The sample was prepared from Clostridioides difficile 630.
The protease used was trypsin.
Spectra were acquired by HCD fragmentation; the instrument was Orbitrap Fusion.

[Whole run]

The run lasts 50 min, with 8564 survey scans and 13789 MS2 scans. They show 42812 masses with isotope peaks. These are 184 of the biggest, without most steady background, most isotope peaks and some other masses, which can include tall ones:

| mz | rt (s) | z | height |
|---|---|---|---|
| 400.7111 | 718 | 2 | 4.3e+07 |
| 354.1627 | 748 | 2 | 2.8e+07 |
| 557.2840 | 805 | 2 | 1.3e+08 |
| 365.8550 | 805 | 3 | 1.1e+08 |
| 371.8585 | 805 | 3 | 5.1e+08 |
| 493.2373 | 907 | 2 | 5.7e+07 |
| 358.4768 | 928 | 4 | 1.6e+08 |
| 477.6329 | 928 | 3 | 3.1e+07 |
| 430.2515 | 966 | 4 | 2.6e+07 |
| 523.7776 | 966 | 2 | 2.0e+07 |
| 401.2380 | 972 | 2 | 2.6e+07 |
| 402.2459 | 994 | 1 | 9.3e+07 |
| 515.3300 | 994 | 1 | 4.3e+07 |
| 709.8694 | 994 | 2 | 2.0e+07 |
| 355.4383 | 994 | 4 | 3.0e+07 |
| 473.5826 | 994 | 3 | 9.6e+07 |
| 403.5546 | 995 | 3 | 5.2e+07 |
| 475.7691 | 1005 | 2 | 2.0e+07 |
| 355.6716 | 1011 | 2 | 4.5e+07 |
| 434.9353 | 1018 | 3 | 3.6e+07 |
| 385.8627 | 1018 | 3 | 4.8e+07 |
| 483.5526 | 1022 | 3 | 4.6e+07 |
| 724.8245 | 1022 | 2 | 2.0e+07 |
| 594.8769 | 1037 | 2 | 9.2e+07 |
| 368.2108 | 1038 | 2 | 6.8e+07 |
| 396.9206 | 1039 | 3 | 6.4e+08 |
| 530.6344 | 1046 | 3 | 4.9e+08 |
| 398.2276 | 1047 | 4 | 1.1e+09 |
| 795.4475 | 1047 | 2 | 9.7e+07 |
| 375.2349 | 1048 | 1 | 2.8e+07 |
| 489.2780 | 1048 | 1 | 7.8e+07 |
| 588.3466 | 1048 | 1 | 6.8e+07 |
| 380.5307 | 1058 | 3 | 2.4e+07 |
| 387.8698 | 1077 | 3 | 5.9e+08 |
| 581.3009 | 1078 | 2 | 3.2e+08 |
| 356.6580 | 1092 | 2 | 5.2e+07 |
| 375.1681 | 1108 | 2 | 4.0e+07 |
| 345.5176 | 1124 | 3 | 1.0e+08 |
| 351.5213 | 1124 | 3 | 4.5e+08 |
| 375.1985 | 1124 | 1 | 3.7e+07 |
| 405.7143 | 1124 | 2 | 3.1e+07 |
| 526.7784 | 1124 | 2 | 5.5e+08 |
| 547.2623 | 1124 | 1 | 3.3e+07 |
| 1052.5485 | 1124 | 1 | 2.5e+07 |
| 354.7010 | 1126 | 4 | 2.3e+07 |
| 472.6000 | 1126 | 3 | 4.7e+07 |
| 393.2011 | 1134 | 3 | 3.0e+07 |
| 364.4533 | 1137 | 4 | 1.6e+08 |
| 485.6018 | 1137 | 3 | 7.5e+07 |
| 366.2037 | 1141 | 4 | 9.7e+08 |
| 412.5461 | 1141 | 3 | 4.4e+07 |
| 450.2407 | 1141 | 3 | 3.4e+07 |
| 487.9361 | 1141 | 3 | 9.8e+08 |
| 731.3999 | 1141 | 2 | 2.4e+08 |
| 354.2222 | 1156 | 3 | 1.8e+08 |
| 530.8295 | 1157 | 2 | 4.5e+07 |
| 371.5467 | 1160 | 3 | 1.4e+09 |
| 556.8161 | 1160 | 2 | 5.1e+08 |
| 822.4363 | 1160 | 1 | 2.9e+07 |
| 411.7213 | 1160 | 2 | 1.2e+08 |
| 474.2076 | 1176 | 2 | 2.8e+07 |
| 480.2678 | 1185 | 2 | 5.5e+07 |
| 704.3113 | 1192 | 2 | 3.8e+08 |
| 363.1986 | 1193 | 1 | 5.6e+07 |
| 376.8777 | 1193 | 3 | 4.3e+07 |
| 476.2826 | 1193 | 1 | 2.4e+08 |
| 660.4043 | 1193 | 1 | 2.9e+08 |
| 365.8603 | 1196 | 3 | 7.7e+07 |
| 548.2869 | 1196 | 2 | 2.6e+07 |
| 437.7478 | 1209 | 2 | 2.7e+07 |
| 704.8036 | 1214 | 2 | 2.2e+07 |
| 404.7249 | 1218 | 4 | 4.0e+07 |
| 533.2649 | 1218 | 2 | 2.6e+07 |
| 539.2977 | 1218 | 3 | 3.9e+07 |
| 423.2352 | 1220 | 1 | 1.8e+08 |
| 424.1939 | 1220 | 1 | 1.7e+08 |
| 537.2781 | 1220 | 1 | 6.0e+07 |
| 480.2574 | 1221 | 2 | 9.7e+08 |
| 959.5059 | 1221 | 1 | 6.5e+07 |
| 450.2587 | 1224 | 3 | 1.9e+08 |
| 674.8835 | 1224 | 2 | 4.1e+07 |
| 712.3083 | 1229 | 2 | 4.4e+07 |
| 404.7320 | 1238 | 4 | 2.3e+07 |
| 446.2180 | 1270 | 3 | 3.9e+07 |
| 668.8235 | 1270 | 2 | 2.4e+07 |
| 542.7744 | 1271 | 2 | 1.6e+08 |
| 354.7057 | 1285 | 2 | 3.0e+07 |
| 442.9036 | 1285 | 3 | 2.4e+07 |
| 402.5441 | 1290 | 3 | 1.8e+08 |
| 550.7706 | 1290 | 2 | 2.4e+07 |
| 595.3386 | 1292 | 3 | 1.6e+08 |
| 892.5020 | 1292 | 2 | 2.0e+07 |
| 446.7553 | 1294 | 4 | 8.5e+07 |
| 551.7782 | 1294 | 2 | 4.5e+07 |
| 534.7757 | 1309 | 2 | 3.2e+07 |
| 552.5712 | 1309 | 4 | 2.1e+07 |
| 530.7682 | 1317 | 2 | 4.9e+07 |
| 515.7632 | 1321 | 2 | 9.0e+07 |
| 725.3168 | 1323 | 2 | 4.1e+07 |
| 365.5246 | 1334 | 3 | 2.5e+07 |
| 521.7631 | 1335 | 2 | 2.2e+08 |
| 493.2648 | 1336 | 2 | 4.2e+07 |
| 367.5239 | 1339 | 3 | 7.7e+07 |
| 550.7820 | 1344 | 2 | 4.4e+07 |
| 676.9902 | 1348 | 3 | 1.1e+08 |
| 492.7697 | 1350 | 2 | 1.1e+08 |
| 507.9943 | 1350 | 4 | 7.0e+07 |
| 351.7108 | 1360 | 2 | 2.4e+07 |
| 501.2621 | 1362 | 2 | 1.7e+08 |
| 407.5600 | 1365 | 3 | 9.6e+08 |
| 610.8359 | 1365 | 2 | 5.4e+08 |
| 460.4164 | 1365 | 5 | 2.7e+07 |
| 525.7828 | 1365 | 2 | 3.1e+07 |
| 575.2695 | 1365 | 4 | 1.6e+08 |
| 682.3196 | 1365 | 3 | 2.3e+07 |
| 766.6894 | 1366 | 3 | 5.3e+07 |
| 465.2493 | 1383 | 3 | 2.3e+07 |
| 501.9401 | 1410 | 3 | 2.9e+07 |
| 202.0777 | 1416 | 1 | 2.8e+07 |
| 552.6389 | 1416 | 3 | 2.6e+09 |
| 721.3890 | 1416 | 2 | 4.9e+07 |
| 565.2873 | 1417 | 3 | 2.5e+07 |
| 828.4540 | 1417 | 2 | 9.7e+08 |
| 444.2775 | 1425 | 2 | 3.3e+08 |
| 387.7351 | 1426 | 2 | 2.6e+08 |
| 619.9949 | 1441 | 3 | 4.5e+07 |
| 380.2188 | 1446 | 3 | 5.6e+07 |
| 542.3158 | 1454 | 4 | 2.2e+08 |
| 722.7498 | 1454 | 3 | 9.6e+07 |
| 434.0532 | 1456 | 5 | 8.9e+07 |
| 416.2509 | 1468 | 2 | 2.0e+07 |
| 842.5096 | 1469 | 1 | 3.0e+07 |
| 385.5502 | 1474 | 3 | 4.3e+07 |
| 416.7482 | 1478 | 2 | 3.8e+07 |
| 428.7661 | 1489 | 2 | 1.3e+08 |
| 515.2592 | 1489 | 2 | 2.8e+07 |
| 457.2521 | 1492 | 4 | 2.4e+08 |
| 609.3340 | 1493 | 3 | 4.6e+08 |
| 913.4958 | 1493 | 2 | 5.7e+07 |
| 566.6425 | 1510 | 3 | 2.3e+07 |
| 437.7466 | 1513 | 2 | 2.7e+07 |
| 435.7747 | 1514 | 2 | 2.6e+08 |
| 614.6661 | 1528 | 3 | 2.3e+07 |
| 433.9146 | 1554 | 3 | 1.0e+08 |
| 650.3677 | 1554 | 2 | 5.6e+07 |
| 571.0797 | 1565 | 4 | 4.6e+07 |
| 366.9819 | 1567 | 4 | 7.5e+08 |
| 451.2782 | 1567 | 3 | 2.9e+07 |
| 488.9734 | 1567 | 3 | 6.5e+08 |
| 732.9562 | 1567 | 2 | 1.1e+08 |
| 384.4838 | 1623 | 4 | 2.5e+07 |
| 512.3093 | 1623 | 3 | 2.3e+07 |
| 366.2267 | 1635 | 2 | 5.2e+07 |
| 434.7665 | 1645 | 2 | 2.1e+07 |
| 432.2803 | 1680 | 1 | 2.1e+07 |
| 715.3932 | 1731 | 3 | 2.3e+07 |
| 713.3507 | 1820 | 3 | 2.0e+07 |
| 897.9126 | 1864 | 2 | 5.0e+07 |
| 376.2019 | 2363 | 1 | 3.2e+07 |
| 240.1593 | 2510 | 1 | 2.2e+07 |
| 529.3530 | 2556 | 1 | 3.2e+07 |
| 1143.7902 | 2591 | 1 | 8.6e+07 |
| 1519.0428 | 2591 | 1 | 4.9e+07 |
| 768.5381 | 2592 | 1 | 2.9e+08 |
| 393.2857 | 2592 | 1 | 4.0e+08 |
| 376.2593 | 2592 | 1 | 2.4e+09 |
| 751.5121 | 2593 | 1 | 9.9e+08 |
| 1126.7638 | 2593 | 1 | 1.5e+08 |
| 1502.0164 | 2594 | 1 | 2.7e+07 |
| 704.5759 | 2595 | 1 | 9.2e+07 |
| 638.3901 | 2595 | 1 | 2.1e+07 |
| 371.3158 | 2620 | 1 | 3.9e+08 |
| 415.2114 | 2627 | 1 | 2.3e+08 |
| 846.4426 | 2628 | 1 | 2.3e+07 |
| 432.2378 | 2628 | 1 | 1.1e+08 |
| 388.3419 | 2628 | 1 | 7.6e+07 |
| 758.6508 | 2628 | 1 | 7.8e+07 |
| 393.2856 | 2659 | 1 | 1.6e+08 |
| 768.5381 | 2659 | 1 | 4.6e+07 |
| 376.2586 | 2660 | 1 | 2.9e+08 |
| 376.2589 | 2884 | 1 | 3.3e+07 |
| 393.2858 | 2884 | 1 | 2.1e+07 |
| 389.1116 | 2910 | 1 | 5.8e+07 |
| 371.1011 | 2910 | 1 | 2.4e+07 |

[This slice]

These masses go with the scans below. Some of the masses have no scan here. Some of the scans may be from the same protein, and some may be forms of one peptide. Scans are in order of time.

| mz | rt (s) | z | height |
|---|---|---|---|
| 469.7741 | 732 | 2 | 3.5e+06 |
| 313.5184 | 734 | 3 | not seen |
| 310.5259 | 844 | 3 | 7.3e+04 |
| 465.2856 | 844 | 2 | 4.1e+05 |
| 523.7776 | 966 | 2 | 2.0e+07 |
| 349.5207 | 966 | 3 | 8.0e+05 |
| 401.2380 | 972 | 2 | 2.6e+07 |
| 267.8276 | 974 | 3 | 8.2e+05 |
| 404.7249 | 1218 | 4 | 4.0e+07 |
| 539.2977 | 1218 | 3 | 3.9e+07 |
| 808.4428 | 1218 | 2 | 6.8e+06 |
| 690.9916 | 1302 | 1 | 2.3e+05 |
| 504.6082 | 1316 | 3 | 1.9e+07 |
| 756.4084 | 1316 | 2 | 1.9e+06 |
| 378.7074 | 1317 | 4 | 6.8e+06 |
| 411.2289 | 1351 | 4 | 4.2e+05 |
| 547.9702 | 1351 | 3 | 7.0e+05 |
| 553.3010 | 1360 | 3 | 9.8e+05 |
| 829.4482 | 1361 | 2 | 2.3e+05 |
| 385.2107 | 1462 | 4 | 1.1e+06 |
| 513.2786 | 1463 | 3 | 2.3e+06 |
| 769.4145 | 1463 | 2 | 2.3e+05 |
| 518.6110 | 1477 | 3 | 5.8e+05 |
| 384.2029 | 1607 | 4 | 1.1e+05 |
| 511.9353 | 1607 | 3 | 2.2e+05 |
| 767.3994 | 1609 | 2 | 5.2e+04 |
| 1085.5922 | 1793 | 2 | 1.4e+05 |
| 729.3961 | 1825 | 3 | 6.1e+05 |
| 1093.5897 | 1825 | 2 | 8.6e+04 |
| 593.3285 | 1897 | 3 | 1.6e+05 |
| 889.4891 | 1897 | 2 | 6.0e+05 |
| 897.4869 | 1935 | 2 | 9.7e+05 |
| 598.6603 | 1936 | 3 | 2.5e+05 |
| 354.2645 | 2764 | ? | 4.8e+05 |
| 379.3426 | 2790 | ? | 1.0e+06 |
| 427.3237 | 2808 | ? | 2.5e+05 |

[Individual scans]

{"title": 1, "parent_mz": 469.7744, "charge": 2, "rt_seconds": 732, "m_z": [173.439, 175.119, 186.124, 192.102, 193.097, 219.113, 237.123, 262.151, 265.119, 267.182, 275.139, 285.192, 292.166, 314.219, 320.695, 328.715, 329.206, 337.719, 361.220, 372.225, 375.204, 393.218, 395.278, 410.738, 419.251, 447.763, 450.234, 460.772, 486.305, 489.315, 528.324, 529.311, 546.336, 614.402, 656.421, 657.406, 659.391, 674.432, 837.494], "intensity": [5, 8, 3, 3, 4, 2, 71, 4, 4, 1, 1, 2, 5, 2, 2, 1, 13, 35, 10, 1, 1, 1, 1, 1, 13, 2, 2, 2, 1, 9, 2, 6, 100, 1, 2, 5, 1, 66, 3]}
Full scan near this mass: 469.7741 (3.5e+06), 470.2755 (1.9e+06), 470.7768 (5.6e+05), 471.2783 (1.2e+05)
Candidate peptides: {"TYKGKVSR": "firm"}
Source protein: Polyribonucleotide nucleotidyltransferase (pnp, Q18BI4)
What each peak is:
175.119  y1
186.124  internal-KG
237.123  a2
262.151  y2
265.119  b2
285.192  internal-GKV
292.166  internal-YK
314.219  internal-KGK
328.715  y6-H2O^2
329.206  y6-NH3^2
337.719  y6^2
361.220  y3
372.225  internal-GKVS
375.204  b3-H2O
393.218  b3
410.738  y7-NH3^2
419.251  y7^2
450.234  b4
460.772  prec-H2O^2
489.315  y4
528.324  y5-H2O
529.311  y5-NH3
546.336  y5
656.421  y6-H2O
657.406  y6-NH3
659.391  b6-H2O
674.432  y6
837.494  y7

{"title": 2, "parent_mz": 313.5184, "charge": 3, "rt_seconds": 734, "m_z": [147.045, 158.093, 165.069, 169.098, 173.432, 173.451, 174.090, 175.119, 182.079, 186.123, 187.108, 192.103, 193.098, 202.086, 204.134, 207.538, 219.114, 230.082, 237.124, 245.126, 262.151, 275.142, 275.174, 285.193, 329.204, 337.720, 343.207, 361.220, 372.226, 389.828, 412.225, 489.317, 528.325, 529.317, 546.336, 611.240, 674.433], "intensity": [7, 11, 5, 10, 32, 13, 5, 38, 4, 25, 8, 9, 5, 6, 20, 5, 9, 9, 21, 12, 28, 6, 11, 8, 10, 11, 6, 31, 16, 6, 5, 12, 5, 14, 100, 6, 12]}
The same neutral mass as scan 1, in a different charge state and at about the same time. Shared peaks include scan 1's y1, y2, y3, y4, y5, y6 and y6^2.
Candidate peptides: {"TYKGKVSR": "firm"}
Source protein: Polyribonucleotide nucleotidyltransferase (pnp, Q18BI4)
What each peak is:
158.093  y1-NH3
169.098  internal-VS-H2O
175.119  y1
186.123  internal-KG
187.108  internal-VS
237.124  a2
245.126  y2-NH3
262.151  y2
285.193  internal-GKV
329.204  y6-NH3^2
337.720  y6^2
343.207  y3-H2O
361.220  y3
372.226  internal-GKVS
489.317  y4
528.325  y5-H2O
546.336  y5
674.433  y6

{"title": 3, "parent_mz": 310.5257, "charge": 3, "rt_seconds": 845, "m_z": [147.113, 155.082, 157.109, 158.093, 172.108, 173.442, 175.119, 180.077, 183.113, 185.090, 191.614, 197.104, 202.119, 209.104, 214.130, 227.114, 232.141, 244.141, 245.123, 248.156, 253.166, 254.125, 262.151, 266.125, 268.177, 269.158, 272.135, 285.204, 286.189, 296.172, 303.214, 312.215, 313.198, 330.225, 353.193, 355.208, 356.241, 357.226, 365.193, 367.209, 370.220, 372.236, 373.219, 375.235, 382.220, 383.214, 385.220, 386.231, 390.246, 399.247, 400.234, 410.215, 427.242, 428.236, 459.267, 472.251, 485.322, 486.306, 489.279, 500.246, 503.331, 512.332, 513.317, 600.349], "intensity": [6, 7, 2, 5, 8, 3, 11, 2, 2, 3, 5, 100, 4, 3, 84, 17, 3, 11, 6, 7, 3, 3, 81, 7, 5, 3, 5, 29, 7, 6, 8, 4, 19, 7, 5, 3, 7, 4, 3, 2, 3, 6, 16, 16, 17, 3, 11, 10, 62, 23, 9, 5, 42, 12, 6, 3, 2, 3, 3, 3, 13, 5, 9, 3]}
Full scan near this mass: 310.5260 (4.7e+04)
Candidate peptides: {"GRVNLSRK": "firm"}
Source protein: Polyribonucleotide nucleotidyltransferase (pnp, Q18BI4)
What each peak is:
147.113  y1
197.104  b2-NH3
214.130  b2
244.141  internal-SR
262.151  b5-NH3^2
285.204  a3
286.189  y2-NH3
296.172  b3-NH3
303.214  y2
313.198  b3
357.226  internal-LSR
370.220  internal-RVN
372.236  y3-H2O
373.219  y3-NH3
390.246  y3
399.247  a4
410.215  b4-NH3
427.242  b4
485.322  y4-H2O
486.306  y4-NH3
503.331  y4
600.349  y5-NH3

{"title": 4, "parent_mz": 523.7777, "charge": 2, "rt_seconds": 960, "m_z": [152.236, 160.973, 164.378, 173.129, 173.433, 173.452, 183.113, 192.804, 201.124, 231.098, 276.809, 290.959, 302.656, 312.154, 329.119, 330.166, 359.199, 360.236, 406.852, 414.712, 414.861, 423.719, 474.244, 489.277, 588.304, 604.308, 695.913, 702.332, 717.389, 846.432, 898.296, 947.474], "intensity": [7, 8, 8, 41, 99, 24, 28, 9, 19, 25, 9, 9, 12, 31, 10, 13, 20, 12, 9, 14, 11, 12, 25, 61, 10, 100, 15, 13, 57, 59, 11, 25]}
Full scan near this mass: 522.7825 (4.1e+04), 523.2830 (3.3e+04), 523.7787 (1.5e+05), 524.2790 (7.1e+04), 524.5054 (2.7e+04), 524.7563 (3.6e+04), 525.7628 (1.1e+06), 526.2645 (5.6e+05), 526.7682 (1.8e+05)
Candidate peptides: {"VTEIDEKGR": "firm"}
Source protein: Polyribonucleotide nucleotidyltransferase (pnp, Q18BI4)
What each peak is:
173.129  a2
183.113  b2-H2O
201.124  b2
231.098  internal-TE
302.656  y5^2
312.154  b3-H2O
330.166  b3
359.199  y6^2
360.236  y3
414.712  y7-H2O^2
423.719  y7^2
474.244  y8^2
489.277  y4
604.308  y5
717.389  y6
846.432  y7
947.474  y8

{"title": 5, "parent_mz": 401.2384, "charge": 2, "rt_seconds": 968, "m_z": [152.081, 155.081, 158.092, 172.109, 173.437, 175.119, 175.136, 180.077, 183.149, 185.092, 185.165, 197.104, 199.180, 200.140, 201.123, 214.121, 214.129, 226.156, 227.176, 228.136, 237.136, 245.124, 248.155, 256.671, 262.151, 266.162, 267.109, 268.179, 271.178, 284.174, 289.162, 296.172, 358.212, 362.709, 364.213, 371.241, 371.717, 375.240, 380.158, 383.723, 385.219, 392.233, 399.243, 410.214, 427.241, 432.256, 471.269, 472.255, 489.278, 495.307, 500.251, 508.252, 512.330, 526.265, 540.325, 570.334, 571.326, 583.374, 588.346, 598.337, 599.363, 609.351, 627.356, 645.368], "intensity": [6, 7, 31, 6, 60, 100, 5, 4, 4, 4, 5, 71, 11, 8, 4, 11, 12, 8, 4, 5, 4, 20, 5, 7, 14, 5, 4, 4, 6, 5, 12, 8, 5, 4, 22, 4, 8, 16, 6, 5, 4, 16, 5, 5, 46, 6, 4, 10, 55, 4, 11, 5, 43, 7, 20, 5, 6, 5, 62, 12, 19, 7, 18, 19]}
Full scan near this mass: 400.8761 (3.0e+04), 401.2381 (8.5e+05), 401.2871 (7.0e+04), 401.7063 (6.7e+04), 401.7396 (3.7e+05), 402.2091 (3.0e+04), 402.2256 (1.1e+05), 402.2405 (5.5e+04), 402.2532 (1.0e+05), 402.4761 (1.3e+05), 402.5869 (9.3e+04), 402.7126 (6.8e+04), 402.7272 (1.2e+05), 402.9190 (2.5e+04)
Against scan 3, the neutral mass is about 128.09 Da lighter. Recurring here: scan 3's b2 and b4. Moved by the same mass: that scan's y2 to 175.119 (y1 here), y3 to 262.151 (y2 here).
Candidate peptides: {"GRVNLSR": "good"}
Source protein: Polyribonucleotide nucleotidyltransferase (pnp, Q18BI4)
What each peak is:
158.092  y1-NH3
175.119  y1
197.104  b2-NH3
200.140  internal-NL-CO
201.123  internal-LS
214.121  b4^2
214.129  b2
228.136  internal-NL
245.124  y2-NH3
262.151  y2
296.172  b3-NH3
358.212  y3-NH3
364.213  y6-NH3^2
392.233  prec-H2O^2
399.243  a4
410.214  b4-NH3
427.241  b4
471.269  y4-H2O
472.255  y4-NH3
489.278  y4
512.330  a5
540.325  b5
570.334  y5-H2O
588.346  y5
599.363  a6
609.351  b6-H2O
627.356  b6

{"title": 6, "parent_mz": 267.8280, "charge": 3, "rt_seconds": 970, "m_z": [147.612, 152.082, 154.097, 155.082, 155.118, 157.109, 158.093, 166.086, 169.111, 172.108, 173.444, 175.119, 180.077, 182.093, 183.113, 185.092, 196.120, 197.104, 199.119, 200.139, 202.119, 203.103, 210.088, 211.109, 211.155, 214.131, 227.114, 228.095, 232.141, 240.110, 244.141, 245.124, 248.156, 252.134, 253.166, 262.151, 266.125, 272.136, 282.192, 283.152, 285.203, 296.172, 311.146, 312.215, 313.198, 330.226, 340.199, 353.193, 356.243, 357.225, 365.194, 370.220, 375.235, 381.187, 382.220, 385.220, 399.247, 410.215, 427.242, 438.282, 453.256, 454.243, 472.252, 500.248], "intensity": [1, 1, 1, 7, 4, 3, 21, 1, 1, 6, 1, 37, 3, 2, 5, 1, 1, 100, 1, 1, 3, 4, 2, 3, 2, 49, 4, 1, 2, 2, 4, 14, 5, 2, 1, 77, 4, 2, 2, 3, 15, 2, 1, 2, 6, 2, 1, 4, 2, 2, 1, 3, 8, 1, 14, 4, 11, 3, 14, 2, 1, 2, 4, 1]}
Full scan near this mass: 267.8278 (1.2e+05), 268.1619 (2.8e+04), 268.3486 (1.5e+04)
The same neutral mass as scan 5, in a different charge state and at about the same time. Shared peaks include scan 5's b2, b4, y1 and y2.
Candidate peptides: {"GRVNLSR": "firm"}
Source protein: Polyribonucleotide nucleotidyltransferase (pnp, Q18BI4)
What each peak is:
157.109  y1-H2O
158.093  y1-NH3
175.119  y1
196.120  b2-H2O
197.104  b2-NH3
214.131  b2
244.141  y2-H2O
245.124  y2-NH3
262.151  y2
285.203  a3
296.172  b3-NH3
313.198  b3
357.225  y3-H2O
370.220  internal-RVN
375.235  y3
399.247  a4
410.215  b4-NH3
427.242  b4
472.252  y4-NH3

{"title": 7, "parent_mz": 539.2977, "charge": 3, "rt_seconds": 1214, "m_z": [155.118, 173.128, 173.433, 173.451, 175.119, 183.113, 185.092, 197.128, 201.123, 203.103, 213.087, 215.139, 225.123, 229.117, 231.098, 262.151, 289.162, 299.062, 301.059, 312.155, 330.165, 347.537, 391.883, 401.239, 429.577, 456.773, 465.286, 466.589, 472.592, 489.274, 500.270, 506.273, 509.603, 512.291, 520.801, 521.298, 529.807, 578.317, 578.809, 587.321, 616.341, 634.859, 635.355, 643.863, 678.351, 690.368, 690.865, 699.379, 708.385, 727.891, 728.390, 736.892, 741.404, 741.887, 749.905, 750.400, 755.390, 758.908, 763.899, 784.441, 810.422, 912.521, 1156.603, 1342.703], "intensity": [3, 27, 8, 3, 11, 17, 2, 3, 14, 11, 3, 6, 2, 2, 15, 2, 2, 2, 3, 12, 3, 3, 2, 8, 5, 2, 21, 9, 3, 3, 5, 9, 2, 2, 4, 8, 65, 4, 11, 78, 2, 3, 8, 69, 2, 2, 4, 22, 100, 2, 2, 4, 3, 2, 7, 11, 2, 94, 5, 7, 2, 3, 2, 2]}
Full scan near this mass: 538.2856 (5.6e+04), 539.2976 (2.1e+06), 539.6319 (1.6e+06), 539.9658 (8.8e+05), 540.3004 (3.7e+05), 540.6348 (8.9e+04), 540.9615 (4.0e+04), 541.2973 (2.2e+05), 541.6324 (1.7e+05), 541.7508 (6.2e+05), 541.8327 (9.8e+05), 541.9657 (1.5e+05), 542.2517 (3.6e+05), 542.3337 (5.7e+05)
Compared with scan 4, this peptide measures about 569.33 Da heavier. Shared peaks include scan 4's b2 and b3. Moved by the same mass, divided by the ion's charge: that scan's y5^2 to 587.321 (y10^2 here), y6^2 to 643.863 (y11^2 here), y7^2 to 708.385 (y12^2 here), y8^2 to 758.908 (y13^2 here).
Candidate peptides: {"VTEIDEKGRVNLSR": "firm"}
Source protein: Polyribonucleotide nucleotidyltransferase (pnp, Q18BI4)
What each peak is:
173.128  a2
175.119  y1
183.113  b2-H2O
201.123  b2
203.103  internal-TE-CO
213.087  internal-TE-H2O
229.117  internal-ID
231.098  internal-TE
262.151  y2
312.155  b3-H2O
330.165  b3
401.239  y7^2
429.577  y11^3
456.773  y8-NH3^2
465.286  y8^2
472.592  y12^3
489.274  y4
506.273  y13^3
520.801  y9-H2O^2
521.298  y9-NH3^2
529.807  y9^2
578.317  y10-H2O^2
578.809  y10-NH3^2
587.321  y10^2
634.859  y11-H2O^2
635.355  y11-NH3^2
643.863  y11^2
699.379  y12-H2O^2
708.385  y12^2
749.905  y13-H2O^2
750.400  y13-NH3^2
758.908  y13^2
784.441  y7-NH3
1156.603  y10-NH3

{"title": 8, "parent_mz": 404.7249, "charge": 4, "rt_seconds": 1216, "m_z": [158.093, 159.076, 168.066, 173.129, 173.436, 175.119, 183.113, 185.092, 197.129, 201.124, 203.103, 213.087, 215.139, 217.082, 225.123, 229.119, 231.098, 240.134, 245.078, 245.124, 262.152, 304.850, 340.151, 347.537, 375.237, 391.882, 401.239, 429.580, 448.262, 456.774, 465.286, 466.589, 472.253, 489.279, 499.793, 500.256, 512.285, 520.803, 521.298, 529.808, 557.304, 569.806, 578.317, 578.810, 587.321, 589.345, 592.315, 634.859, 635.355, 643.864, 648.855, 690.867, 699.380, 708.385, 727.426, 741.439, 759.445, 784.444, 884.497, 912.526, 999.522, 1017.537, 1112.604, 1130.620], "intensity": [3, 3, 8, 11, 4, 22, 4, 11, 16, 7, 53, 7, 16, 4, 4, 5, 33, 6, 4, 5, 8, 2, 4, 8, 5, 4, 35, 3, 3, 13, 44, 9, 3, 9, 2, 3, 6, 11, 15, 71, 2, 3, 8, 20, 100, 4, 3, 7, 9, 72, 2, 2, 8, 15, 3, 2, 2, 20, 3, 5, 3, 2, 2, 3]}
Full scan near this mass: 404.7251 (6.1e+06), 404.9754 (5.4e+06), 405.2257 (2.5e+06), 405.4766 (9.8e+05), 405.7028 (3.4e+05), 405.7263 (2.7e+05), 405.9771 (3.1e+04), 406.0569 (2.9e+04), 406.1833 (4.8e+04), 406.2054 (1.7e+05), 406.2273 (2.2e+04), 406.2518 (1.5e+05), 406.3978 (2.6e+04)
The same neutral mass as scan 7, at another charge and at about the same time. The peaks in common include that scan's y4, y7^2, y8^2, y9^2, y10^2, y11^2, y11^3 and y12^2.
Candidate peptides: {"VTEIDEKGRVNLSR": "firm"}
Source protein: Polyribonucleotide nucleotidyltransferase (pnp, Q18BI4)
What each peak is:
158.093  y1-NH3
173.129  a2
175.119  y1
183.113  b2-H2O
201.124  b2
203.103  internal-TE-CO
213.087  internal-TE-H2O
217.082  internal-DE-CO
229.119  internal-ID
231.098  internal-TE
245.078  internal-DE
245.124  y2-NH3
262.152  y2
375.237  y3
391.882  y10^3
401.239  y7^2
429.580  y11^3
456.774  y8-NH3^2
465.286  y8^2
472.253  y4-NH3
489.279  y4
520.803  y9-H2O^2
521.298  y9-NH3^2
529.808  y9^2
578.317  y10-H2O^2
578.810  y10-NH3^2
587.321  y10^2
634.859  y11-H2O^2
635.355  y11-NH3^2
643.864  y11^2
699.380  y12-H2O^2
708.385  y12^2
727.426  y6-NH3
784.444  y7-NH3

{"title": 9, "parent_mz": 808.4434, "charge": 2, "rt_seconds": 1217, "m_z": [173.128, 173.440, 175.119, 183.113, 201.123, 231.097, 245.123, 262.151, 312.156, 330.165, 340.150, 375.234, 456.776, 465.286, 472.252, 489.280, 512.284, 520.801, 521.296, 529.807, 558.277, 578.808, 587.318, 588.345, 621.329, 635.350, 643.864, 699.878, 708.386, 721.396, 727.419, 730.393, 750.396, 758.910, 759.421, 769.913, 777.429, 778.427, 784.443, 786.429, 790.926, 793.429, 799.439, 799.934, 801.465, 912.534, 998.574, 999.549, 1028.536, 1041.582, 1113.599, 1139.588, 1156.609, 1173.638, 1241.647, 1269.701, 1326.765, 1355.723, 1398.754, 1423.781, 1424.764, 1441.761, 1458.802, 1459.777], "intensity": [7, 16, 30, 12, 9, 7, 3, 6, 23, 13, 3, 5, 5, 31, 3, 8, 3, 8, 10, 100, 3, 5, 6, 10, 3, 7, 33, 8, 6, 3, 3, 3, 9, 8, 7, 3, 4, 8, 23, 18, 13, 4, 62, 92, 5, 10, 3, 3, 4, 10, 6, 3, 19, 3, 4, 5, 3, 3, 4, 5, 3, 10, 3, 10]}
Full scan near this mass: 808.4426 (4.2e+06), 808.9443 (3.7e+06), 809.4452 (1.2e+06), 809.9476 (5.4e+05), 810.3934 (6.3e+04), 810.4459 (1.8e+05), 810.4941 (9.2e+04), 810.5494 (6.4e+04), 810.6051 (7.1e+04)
Same neutral mass as scan 7, at another charge and at about the same time. Shared peaks include scan 7's y2, y4, y8^2, y9^2, y10^2, y11^2, y12^2 and y13^2.
Candidate peptides: {"VTEIDEKGRVNLSR": "firm"}
Source protein: Polyribonucleotide nucleotidyltransferase (pnp, Q18BI4)
What each peak is:
173.128  a2
175.119  y1
183.113  b2-H2O
201.123  b2
231.097  internal-TE
245.123  y2-NH3
262.151  y2
312.156  b3-H2O
330.165  b3
375.234  y3
456.776  y8-NH3^2
465.286  y8^2
472.252  y4-NH3
489.280  y4
520.801  y9-H2O^2
521.296  y9-NH3^2
529.807  y9^2
558.277  b5
578.808  y10-NH3^2
587.318  y10^2
588.345  y5
621.329  b11^2
635.350  y11-NH3^2
643.864  y11^2
699.878  y12-NH3^2
708.386  y12^2
721.396  b13^2
727.419  y6-NH3
750.396  y13-NH3^2
758.910  y13^2
784.443  y7-NH3
799.439  prec-H2O^2
799.934  prec-NH3^2
801.465  y7
912.534  y8-NH3
1028.536  b9
1041.582  y9-NH3
1156.609  y10-NH3
1173.638  y10
1241.647  b11
1269.701  y11-NH3
1441.761  b13

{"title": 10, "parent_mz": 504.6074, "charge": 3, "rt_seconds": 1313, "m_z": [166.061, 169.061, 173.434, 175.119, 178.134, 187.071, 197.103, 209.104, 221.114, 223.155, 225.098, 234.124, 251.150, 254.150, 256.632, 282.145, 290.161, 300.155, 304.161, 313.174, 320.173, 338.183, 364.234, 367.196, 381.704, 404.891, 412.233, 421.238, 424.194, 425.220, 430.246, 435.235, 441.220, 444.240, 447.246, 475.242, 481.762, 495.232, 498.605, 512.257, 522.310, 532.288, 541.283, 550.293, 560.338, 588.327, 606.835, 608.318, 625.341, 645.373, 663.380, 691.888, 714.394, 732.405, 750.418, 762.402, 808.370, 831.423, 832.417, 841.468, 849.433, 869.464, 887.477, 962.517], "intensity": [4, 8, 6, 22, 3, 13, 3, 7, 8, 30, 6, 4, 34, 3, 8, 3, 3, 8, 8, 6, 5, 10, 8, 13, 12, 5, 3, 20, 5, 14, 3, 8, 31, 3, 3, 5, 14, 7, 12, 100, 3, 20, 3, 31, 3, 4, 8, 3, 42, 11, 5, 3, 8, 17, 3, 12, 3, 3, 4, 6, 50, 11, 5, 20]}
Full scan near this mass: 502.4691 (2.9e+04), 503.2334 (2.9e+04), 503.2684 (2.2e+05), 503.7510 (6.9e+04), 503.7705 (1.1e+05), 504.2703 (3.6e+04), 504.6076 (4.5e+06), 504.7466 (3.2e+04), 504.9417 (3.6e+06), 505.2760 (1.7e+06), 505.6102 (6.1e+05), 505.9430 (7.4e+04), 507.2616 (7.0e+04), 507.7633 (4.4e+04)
Candidate peptides: {"EGLLHISHIAHER": "firm"}
Source protein: Polyribonucleotide nucleotidyltransferase (pnp, Q18BI4)
What each peak is:
169.061  b2-H2O
175.119  y1
187.071  b2
197.103  internal-SH-CO
209.104  internal-AH
221.114  y3^2
223.155  internal-LH-CO
225.098  internal-SH
251.150  internal-LH
256.632  y4^2
282.145  b3-H2O
300.155  b3
304.161  y2
313.174  y5^2
320.173  internal-HIS-H2O
338.183  internal-HIS
364.234  internal-LLH
381.704  y6^2
404.891  y10^3
424.194  y3-NH3
425.220  y7^2
435.235  b8-H2O^2
441.220  y3
444.240  b8^2
475.242  internal-HISH
481.762  y8^2
495.232  y4-NH3
498.605  prec-H2O^3
512.257  y4
532.288  b5-H2O
541.283  y9-H2O^2
550.293  b5
606.835  y10^2
608.318  y5-NH3
625.341  y5
645.373  b6-H2O
663.380  b6
691.888  y12^2
732.405  b7-H2O
750.418  b7
762.402  y6
831.423  y7-H2O
849.433  y7
869.464  b8-H2O
887.477  b8
962.517  y8

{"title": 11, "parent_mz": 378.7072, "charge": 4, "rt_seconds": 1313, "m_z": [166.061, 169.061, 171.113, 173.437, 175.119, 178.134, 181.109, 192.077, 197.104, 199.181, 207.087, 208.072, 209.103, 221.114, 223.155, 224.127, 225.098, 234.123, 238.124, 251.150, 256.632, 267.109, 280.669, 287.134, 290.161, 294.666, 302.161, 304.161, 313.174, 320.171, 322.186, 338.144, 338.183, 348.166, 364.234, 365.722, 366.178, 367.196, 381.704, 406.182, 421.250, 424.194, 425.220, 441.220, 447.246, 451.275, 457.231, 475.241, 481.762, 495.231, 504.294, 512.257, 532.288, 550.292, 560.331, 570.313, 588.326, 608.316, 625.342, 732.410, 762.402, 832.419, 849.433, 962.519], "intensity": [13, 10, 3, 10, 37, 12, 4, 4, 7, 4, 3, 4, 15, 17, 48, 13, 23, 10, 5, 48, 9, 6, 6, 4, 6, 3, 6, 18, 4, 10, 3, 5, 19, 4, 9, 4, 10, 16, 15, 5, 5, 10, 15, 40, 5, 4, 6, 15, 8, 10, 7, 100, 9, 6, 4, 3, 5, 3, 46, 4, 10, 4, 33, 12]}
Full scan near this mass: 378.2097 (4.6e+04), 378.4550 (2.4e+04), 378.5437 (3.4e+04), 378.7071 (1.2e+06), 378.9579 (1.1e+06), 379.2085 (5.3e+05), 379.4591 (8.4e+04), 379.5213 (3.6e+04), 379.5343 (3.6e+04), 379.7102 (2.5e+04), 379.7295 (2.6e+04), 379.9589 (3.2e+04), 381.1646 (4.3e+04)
Same neutral mass as scan 10, at another charge and at about the same time. Shared peaks include scan 10's y5, y5^2, y6, y6^2, y7, y7^2, y8 and y8^2.
Candidate peptides: {"EGLLHISHIAHER": "firm"}
Source protein: Polyribonucleotide nucleotidyltransferase (pnp, Q18BI4)
What each peak is:
169.061  b2-H2O
171.113  internal-GL
175.119  y1
181.109  internal-AH-CO
197.104  internal-SH-CO
207.087  internal-SH-H2O
209.103  internal-AH
221.114  y3^2
223.155  internal-LH-CO
225.098  internal-SH
251.150  internal-LH
256.632  y4^2
267.109  internal-HE
287.134  y2-NH3
304.161  y2
313.174  y5^2
320.171  internal-HIS-H2O
322.186  internal-HIA
338.144  internal-AHE
338.183  internal-HIS
364.234  internal-LLH
367.196  y9^3
381.704  y6^2
424.194  y3-NH3
425.220  y7^2
441.220  y3
475.241  internal-HISH
481.762  y8^2
495.231  y4-NH3
512.257  y4
532.288  b5-H2O
608.316  y5-NH3
625.342  y5
732.410  b7-H2O
762.402  y6
849.433  y7
962.519  y8

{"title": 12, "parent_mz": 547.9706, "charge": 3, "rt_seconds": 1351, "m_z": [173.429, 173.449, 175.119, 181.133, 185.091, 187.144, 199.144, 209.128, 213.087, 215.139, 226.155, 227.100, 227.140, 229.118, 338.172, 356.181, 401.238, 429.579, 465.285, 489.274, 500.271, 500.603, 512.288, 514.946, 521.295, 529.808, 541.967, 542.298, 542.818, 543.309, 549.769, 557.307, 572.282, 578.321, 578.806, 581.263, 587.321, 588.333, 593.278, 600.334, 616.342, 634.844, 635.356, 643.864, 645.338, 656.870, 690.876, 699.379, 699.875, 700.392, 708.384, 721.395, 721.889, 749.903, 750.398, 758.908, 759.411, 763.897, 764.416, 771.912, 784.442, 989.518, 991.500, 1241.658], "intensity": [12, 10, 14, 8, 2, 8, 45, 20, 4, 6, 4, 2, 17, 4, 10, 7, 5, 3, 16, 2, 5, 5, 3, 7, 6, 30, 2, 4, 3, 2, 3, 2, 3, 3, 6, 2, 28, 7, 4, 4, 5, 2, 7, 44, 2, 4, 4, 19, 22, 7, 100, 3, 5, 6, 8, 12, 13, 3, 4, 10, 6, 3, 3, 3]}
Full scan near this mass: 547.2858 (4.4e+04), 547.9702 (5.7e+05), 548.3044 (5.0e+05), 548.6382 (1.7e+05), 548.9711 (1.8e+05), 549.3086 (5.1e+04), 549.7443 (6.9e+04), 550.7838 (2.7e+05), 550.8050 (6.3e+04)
Against scan 9, the neutral mass is about 26.02 Da heavier. Recurring here: scan 9's y1, y4, y8^2, y9^2, y10^2, y11^2, y12^2 and y13^2. Shifted by that mass: scan 9's b2 to 227.140, b3 to 356.181.
Candidate peptides: {"(+26)-VTEIDEKGRVNLSR": "good"}
Source protein: Polyribonucleotide nucleotidyltransferase (pnp, Q18BI4)
What each peak is:
175.119  y1
199.144  a2
209.128  b2-H2O
227.140  b2
229.118  internal-ID
338.172  b3-H2O
356.181  b3
401.238  y7^2
429.579  y11^3
465.285  y8^2
489.274  y4
521.295  y9-NH3^2
529.808  y9^2
541.967  prec-H2O^3
542.298  prec-NH3^3
578.321  y10-H2O^2
578.806  y10-NH3^2
587.321  y10^2
635.356  y11-NH3^2
643.864  y11^2
690.876  b12^2
699.379  y12-H2O^2
699.875  y12-NH3^2
708.384  y12^2
749.903  y13-H2O^2
750.398  y13-NH3^2
758.908  y13^2
759.411  y13^2 isotope
784.442  y7-NH3

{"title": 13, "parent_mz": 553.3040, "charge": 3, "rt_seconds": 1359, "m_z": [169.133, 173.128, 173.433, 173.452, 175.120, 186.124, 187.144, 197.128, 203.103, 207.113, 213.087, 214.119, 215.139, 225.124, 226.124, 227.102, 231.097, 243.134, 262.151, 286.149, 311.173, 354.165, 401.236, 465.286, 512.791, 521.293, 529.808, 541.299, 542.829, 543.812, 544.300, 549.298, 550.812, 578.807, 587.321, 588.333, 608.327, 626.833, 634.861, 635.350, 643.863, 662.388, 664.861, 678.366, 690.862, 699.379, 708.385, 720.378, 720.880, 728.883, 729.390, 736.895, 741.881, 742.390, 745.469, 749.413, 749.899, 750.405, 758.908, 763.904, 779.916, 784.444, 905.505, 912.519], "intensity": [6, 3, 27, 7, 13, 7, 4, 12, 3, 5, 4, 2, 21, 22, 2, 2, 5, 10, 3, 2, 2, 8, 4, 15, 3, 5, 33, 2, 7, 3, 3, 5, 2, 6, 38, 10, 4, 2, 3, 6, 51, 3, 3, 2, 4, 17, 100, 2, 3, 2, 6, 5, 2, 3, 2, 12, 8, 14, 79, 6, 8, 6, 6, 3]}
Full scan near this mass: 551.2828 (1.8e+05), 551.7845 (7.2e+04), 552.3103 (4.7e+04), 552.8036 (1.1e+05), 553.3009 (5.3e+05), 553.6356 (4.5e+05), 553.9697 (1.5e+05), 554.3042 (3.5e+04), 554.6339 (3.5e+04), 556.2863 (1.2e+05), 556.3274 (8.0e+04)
Compared with scan 9, the neutral mass is about 42.02 Da heavier. The peaks in common include that scan's y1, y2, y8^2, y9^2, y10^2, y11^2, y12^2 and y13^2. Moved by the same mass, divided by the ion's charge: scan 9's b2 to 243.134, b13^2 to 742.390.
Candidate peptides: {"(ac)-VTEIDEKGRVNLSR": "good"}
Source protein: Polyribonucleotide nucleotidyltransferase (pnp, Q18BI4)
What each peak is:
175.120  y1
186.124  internal-KG
203.103  internal-TE-CO
213.087  internal-TE-H2O
214.119  internal-VN
215.139  a2
225.124  b2-H2O
231.097  internal-TE
243.134  b2
262.151  y2
354.165  b3-H2O
401.236  y7^2
465.286  y8^2
521.293  y9-NH3^2
529.808  y9^2
578.807  y10-NH3^2
587.321  y10^2
634.861  y11-H2O^2
635.350  y11-NH3^2
643.863  y11^2
699.379  y12-H2O^2
708.385  y12^2
742.390  b13^2
749.899  y13-H2O^2
750.405  y13-H2O^2 isotope
758.908  y13^2
784.444  y7-NH3

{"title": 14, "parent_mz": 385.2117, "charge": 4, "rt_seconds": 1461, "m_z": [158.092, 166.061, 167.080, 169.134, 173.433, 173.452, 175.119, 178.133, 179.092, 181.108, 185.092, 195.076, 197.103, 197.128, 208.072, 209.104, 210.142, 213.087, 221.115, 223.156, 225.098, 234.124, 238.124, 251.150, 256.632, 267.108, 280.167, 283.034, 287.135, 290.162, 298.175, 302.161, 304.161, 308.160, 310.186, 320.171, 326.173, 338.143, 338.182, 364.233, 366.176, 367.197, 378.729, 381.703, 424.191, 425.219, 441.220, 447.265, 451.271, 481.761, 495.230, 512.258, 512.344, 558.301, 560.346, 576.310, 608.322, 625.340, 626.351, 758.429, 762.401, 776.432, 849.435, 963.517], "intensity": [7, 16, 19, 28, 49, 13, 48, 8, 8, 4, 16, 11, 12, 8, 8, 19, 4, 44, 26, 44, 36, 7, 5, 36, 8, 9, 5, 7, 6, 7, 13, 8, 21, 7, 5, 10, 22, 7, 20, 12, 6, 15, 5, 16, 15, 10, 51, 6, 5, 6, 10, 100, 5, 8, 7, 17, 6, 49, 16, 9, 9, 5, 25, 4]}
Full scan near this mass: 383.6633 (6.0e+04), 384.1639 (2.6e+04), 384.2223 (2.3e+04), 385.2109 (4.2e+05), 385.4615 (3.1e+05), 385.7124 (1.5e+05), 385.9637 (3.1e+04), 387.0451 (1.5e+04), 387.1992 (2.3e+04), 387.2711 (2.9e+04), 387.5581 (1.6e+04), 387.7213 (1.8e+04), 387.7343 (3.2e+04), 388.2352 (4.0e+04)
Relative to scan 10, the neutral mass is about 26.02 Da heavier. The peaks in common include that scan's y4, y4^2, y5, y6, y6^2, y7, y7^2 and y8^2. Shifted by that mass: scan 10's b2 to 213.087, b3 to 326.173, b5 to 576.310, b7 to 776.432.
Candidate peptides: {"(+26)-EGLLHISHIAHER": "good"}
Source protein: Polyribonucleotide nucleotidyltransferase (pnp, Q18BI4)
What each peak is:
158.092  y1-NH3
175.119  y1
181.108  internal-AH-CO
185.092  a2
195.076  b2-H2O
197.103  internal-SH-CO
209.104  internal-AH
213.087  b2
221.115  y3^2
223.156  internal-LH-CO
225.098  internal-SH
251.150  internal-LH
256.632  y4^2
267.108  internal-HE
287.135  y2-NH3
298.175  a3
304.161  y2
308.160  b3-H2O
320.171  internal-HIS-H2O
326.173  b3
338.182  internal-HIS
364.233  internal-LLH
367.197  y9^3
381.703  y6^2
424.191  y3-NH3
425.219  y7^2
441.220  y3
481.761  y8^2
495.230  y4-NH3
512.258  y4
558.301  b5-H2O
576.310  b5
625.340  y5
762.401  y6
776.432  b7
849.435  y7

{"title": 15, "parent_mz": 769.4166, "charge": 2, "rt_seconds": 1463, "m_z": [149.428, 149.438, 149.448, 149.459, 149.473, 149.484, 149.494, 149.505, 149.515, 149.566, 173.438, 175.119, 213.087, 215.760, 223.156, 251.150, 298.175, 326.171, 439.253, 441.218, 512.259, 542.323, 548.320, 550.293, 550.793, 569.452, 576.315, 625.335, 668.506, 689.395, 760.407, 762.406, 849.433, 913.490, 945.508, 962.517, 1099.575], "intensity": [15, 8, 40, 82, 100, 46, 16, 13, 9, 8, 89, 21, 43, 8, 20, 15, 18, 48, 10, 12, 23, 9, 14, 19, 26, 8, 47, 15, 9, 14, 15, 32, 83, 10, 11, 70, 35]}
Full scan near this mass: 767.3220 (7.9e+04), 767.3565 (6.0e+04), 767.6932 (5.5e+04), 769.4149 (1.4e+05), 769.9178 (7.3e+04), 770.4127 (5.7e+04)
Same neutral mass as scan 14, at another charge and at about the same time. The peaks in common include scan 14's b3, b5, y1, y3, y4, y5, y6 and y7.
Candidate peptides: {"(+26)-EGLLHISHIAHER": "good"}
Source protein: Polyribonucleotide nucleotidyltransferase (pnp, Q18BI4)
What each peak is:
175.119  y1
213.087  b2
223.156  internal-LH-CO
251.150  internal-LH
298.175  a3
326.171  b3
439.253  b4
441.218  y3
512.259  y4
548.320  a5
550.293  y9^2
550.793  y9^2 isotope
576.315  b5
625.335  y5
689.395  b6
760.407  prec-H2O^2
762.406  y6
849.433  y7
913.490  b8
962.517  y8
1099.575  y9

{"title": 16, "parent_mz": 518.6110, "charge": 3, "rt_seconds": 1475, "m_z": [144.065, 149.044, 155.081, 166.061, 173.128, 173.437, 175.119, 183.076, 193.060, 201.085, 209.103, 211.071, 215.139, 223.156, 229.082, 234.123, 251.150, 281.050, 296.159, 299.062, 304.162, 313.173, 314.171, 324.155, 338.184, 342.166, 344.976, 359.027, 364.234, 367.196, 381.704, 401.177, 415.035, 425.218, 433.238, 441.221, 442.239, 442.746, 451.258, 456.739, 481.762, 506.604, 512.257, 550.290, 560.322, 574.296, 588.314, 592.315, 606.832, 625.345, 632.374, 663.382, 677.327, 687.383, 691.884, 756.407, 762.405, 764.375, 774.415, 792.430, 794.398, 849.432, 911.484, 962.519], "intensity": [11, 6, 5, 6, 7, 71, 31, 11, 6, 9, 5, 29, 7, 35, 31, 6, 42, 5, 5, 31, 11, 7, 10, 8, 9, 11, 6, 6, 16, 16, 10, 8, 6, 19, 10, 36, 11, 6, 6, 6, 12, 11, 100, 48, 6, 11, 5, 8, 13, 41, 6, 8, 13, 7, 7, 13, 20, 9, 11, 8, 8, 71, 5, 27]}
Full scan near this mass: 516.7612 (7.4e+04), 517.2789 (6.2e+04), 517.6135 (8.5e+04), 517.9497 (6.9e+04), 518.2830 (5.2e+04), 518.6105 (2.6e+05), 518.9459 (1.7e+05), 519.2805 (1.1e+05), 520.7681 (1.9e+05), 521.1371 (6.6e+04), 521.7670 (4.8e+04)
Compared with scan 10, this peptide measures about 42.01 Da heavier. Recurring here: that scan's y6, y6^2, y7, y7^2, y8, y8^2, y10^2 and y12^2. Shifted by that mass: scan 10's b2 to 229.082, b3 to 342.166, b5 to 592.315, b7 to 792.430.
Candidate peptides: {"(ac)-EGLLHISHIAHER": "fair"}
Source protein: Polyribonucleotide nucleotidyltransferase (pnp, Q18BI4), if the peptide is right
What each peak is:
144.065  a1
175.119  y1
201.085  a2
209.103  internal-AH
211.071  b2-H2O
223.156  internal-LH-CO
229.082  b2
251.150  internal-LH
304.162  y2
313.173  y5^2
314.171  a3
324.155  b3-H2O
338.184  internal-HIS
342.166  b3
364.234  internal-LLH
381.704  y6^2
425.218  y7^2
441.221  y3
481.762  y8^2
512.257  y4
550.290  y9^2
574.296  b5-H2O
592.315  b5
606.832  y10^2
625.345  y5
663.382  y11^2
687.383  b6-H2O
691.884  y12^2
762.405  y6
774.415  b7-H2O
792.430  b7
849.432  y7
911.484  b8-H2O
962.519  y8

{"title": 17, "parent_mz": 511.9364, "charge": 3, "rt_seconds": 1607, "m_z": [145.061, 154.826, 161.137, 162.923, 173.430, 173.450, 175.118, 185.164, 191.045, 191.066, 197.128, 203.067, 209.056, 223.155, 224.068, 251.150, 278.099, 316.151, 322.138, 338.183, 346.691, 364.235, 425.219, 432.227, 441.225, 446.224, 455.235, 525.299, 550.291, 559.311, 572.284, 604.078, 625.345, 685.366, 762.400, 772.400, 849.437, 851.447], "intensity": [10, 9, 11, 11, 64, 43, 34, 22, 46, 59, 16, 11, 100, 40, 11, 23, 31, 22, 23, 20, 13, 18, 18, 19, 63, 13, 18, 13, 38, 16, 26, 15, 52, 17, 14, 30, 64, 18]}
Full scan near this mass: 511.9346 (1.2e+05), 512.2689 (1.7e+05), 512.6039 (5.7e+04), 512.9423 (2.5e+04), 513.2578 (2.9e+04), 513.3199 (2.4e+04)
Against scan 10, the neutral mass is about 21.99 Da heavier. The peaks in common include scan 10's y1, y3, y5, y6, y7 and y7^2. Shifted by that mass: that scan's b2 to 209.056, b3 to 322.138, b5 to 572.284, b6 to 685.366, b7 to 772.400.
Candidate peptides: {"EGLLHISHIAHER with a sodium ion in place of a proton (+21.982 Da); the site is not settled": "good"}
Source protein: Polyribonucleotide nucleotidyltransferase (pnp, Q18BI4)
What each peak is:
175.118  y1
191.045  b2-H2O
209.056  b2
223.155  internal-LH-CO
251.150  internal-LH
322.138  b3
338.183  internal-HIS
364.235  internal-LLH
425.219  y7^2
441.225  y3
446.224  b8-H2O^2
455.235  b8^2
550.291  y9^2
572.284  b5
625.345  y5
685.366  b6
762.400  y6
772.400  b7
849.437  y7

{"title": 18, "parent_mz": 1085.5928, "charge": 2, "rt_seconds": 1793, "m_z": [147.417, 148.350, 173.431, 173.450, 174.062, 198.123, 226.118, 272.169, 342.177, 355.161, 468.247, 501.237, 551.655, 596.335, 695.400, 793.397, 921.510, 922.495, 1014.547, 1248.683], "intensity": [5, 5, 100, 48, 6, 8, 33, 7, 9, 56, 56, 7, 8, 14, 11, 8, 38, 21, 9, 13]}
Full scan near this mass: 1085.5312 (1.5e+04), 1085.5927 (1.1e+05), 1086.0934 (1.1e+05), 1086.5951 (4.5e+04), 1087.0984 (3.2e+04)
Candidate peptides: {"(+26)-AQELINNIVVEPEVGKTYK": "tentative"}
Source protein: Polyribonucleotide nucleotidyltransferase (pnp, Q18BI4), if the peptide is right
What each peak is:
198.123  a2
226.118  b2
342.177  internal-INN
355.161  b3
468.247  b4
596.335  y5
695.400  y6
921.510  y8
922.495  b8
1248.683  y11

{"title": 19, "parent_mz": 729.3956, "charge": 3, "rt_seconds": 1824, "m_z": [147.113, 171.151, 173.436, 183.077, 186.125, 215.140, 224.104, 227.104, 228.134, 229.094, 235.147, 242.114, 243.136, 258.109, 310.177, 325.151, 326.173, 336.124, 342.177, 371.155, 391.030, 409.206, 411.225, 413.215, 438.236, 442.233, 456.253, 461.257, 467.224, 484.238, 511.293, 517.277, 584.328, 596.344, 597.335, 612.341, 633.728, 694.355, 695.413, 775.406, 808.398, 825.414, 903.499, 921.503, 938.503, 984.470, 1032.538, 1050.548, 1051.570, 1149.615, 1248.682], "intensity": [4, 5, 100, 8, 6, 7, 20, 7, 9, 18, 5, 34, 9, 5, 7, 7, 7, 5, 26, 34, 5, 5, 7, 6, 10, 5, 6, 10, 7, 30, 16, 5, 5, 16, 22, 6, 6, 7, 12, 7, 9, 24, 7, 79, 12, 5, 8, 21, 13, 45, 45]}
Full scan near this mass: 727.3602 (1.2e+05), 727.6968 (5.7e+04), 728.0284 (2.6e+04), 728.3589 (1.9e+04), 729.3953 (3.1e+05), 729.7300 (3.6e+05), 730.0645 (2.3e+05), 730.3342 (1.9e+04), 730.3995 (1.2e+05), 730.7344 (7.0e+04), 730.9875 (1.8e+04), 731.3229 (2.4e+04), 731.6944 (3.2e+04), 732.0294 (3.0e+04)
Candidate peptides: {"(ac)-AQELINNIVVEPEVGKTYK": "good"}
Source protein: Polyribonucleotide nucleotidyltransferase (pnp, Q18BI4)
What each peak is:
147.113  y1
186.125  internal-GK
215.140  internal-EL-CO
224.104  b2-H2O
227.104  internal-EP
228.134  internal-IN
229.094  internal-NN
242.114  b2
243.136  internal-EL
258.109  internal-QE
310.177  y2
326.173  internal-VEP
342.177  internal-INN
371.155  b3
411.225  y3
461.257  y8^2
484.238  b4
596.344  y5
597.335  b5
612.341  internal-PEVGKT
695.413  y6
808.398  b7-NH3
825.414  b7
903.499  y8-H2O
921.503  y8
938.503  b8
1032.538  y9-H2O
1050.548  y9
1149.615  y10
1248.682  y11

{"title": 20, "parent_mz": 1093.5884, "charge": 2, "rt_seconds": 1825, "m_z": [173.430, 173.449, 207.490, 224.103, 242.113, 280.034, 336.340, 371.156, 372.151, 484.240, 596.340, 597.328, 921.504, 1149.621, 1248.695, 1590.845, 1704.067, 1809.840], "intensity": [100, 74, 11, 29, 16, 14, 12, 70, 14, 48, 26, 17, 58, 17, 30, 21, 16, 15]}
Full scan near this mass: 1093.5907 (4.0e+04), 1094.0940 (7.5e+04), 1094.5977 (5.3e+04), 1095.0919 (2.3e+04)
Candidate peptides: {"(ac)-AQELINNIVVEPEVGKTYK": "tentative"}
Source protein: Polyribonucleotide nucleotidyltransferase (pnp, Q18BI4), if the peptide is right
What each peak is:
224.103  b2-H2O
242.113  b2
371.156  b3
484.240  b4
596.340  y5
597.328  b5
921.504  y8
1149.621  y10
1248.695  y11
1590.845  b14

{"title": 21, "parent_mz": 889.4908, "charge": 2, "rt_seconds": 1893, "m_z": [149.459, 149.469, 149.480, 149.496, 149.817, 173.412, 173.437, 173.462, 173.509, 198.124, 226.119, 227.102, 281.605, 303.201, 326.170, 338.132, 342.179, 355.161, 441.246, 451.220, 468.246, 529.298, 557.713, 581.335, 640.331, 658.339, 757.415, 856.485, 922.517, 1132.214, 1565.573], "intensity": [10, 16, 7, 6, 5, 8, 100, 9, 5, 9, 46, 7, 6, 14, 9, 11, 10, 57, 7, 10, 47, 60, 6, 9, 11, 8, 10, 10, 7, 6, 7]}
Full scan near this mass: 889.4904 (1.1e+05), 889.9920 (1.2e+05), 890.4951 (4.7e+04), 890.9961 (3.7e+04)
Candidate peptides: {"(+26)-AQELINNIVVEPEVGK": "good"}
Source protein: Polyribonucleotide nucleotidyltransferase (pnp, Q18BI4)
What each peak is:
198.124  a2
226.119  b2
227.102  internal-EP
303.201  y3
326.170  internal-VEP
338.132  b3-NH3
342.179  internal-INN
355.161  b3
441.246  internal-NNIV
451.220  b4-NH3
468.246  b4
529.298  y5
581.335  b5
640.331  y6-H2O
658.339  y6
757.415  y7
856.485  y8
922.517  b8

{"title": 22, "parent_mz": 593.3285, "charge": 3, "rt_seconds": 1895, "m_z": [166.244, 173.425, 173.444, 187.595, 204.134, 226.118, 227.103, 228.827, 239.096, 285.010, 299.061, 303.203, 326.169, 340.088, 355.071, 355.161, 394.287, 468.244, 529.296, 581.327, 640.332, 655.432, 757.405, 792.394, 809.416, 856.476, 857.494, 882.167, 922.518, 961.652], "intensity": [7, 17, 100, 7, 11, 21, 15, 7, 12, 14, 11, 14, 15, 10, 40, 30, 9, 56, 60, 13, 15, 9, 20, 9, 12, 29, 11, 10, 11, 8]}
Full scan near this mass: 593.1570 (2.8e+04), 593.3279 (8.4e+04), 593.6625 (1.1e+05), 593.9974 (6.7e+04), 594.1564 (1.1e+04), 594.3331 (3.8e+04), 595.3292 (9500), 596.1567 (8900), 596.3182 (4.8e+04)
Same neutral mass as scan 21, at another charge and at about the same time. Shared peaks include scan 21's b2, b3, b4, b5, y3, y5, y7 and y8.
Candidate peptides: {"(+26)-AQELINNIVVEPEVGK": "good"}
Source protein: Polyribonucleotide nucleotidyltransferase (pnp, Q18BI4)
What each peak is:
204.134  y2
226.118  b2
227.103  internal-EP
303.203  y3
326.169  internal-VEP
355.161  b3
468.244  b4
529.296  y5
581.327  b5
640.332  y6-H2O
757.405  y7
792.394  b7-NH3
809.416  b7
856.476  y8

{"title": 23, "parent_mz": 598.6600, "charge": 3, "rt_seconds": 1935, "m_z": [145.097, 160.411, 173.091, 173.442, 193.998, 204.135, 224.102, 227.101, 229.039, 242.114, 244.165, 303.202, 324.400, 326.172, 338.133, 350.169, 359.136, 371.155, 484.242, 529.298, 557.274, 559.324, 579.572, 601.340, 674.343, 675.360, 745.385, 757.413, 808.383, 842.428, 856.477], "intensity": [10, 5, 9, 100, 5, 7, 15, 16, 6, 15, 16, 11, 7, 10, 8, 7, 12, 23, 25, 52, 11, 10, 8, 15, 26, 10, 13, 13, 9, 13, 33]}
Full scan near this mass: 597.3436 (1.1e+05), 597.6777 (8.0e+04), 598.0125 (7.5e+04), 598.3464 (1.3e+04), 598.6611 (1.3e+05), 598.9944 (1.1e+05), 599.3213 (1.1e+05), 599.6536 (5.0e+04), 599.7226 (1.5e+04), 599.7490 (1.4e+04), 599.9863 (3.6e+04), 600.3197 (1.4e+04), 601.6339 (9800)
Compared with scan 19, this peptide measures about 392.21 Da lighter. The peaks in common include that scan's b2, b3 and b4. Moved by the same mass: that scan's y5 to 204.135 (y2 here), y6 to 303.202 (y3 here), y8 to 529.298 (y5 here), y10 to 757.413 (y7 here), y11 to 856.477 (y8 here).
Candidate peptides: {"(ac)-AQELINNIVVEPEVGK": "good"}
Source protein: Polyribonucleotide nucleotidyltransferase (pnp, Q18BI4)
What each peak is:
204.135  y2
224.102  b2-H2O
242.114  b2
303.202  y3
326.172  internal-VEP
371.155  b3
484.242  b4
529.298  y5
757.413  y7
808.383  b7-NH3
856.477  y8

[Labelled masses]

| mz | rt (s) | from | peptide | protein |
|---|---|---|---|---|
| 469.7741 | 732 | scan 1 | TYKGKVSR | pnp |
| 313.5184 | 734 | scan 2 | TYKGKVSR | pnp |
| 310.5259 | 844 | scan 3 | GRVNLSRK | pnp |
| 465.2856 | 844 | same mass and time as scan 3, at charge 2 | GRVNLSRK | pnp |
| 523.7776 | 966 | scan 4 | VTEIDEKGR | pnp |
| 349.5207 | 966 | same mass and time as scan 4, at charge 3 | VTEIDEKGR | pnp |
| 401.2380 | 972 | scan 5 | GRVNLSR | pnp |
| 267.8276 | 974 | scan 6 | GRVNLSR | pnp |
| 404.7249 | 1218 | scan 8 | VTEIDEKGRVNLSR | pnp |
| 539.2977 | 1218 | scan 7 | VTEIDEKGRVNLSR | pnp |
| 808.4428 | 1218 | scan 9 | VTEIDEKGRVNLSR | pnp |
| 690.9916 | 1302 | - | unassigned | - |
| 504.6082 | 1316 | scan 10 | EGLLHISHIAHER | pnp |
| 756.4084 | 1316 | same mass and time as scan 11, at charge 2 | EGLLHISHIAHER | pnp |
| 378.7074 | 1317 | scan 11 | EGLLHISHIAHER | pnp |
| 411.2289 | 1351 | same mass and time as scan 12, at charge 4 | (+26)-VTEIDEKGRVNLSR | pnp |
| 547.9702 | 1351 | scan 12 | (+26)-VTEIDEKGRVNLSR | pnp |
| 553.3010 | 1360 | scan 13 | (ac)-VTEIDEKGRVNLSR | pnp |
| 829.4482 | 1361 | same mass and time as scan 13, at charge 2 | (ac)-VTEIDEKGRVNLSR | pnp |
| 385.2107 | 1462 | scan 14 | (+26)-EGLLHISHIAHER | pnp |
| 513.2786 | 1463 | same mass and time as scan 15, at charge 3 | (+26)-EGLLHISHIAHER | pnp |
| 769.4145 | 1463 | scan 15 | (+26)-EGLLHISHIAHER | pnp |
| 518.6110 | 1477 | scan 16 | (ac)-EGLLHISHIAHER (uncertain) | pnp, if the peptide is right |
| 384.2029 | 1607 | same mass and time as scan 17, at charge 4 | EGLLHISHIAHER, carrying a sodium ion in place of a proton (+21.982 Da) at an undetermined site | pnp |
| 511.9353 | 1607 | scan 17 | EGLLHISHIAHER with a sodium ion in place of a proton (+21.982 Da); the site is not settled | pnp |
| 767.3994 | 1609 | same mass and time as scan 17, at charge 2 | EGLLHISHIAHER + a sodium ion in place of a proton (+21.982 Da) (site open) | pnp |
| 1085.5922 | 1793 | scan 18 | (+26)-AQELINNIVVEPEVGKTYK (only a guess) | pnp, if the peptide is right |
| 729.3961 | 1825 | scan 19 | (ac)-AQELINNIVVEPEVGKTYK | pnp |
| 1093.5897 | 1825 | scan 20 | (ac)-AQELINNIVVEPEVGKTYK (only a guess) | pnp, if the peptide is right |
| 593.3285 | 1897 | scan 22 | (+26)-AQELINNIVVEPEVGK | pnp |
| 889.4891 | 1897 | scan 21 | (+26)-AQELINNIVVEPEVGK | pnp |
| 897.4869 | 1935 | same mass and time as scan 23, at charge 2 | (ac)-AQELINNIVVEPEVGK | pnp |
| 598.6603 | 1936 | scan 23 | (ac)-AQELINNIVVEPEVGK | pnp |
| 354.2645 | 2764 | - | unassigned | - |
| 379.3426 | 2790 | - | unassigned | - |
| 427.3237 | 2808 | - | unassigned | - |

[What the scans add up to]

- Scans 1, 2, 3, 4, 5, 6, 7, 8, 9, 10, 11, 12, 13, 14, 15, 17, 19, 21, 22 and 23: 8 peptides of Polyribonucleotide nucleotidyltransferase (pnp, Q18BI4). These scans cover residues 610-633, 648-660 and 678-692 of its 703 residues. Scans 16, 18 and 20 may belong here too.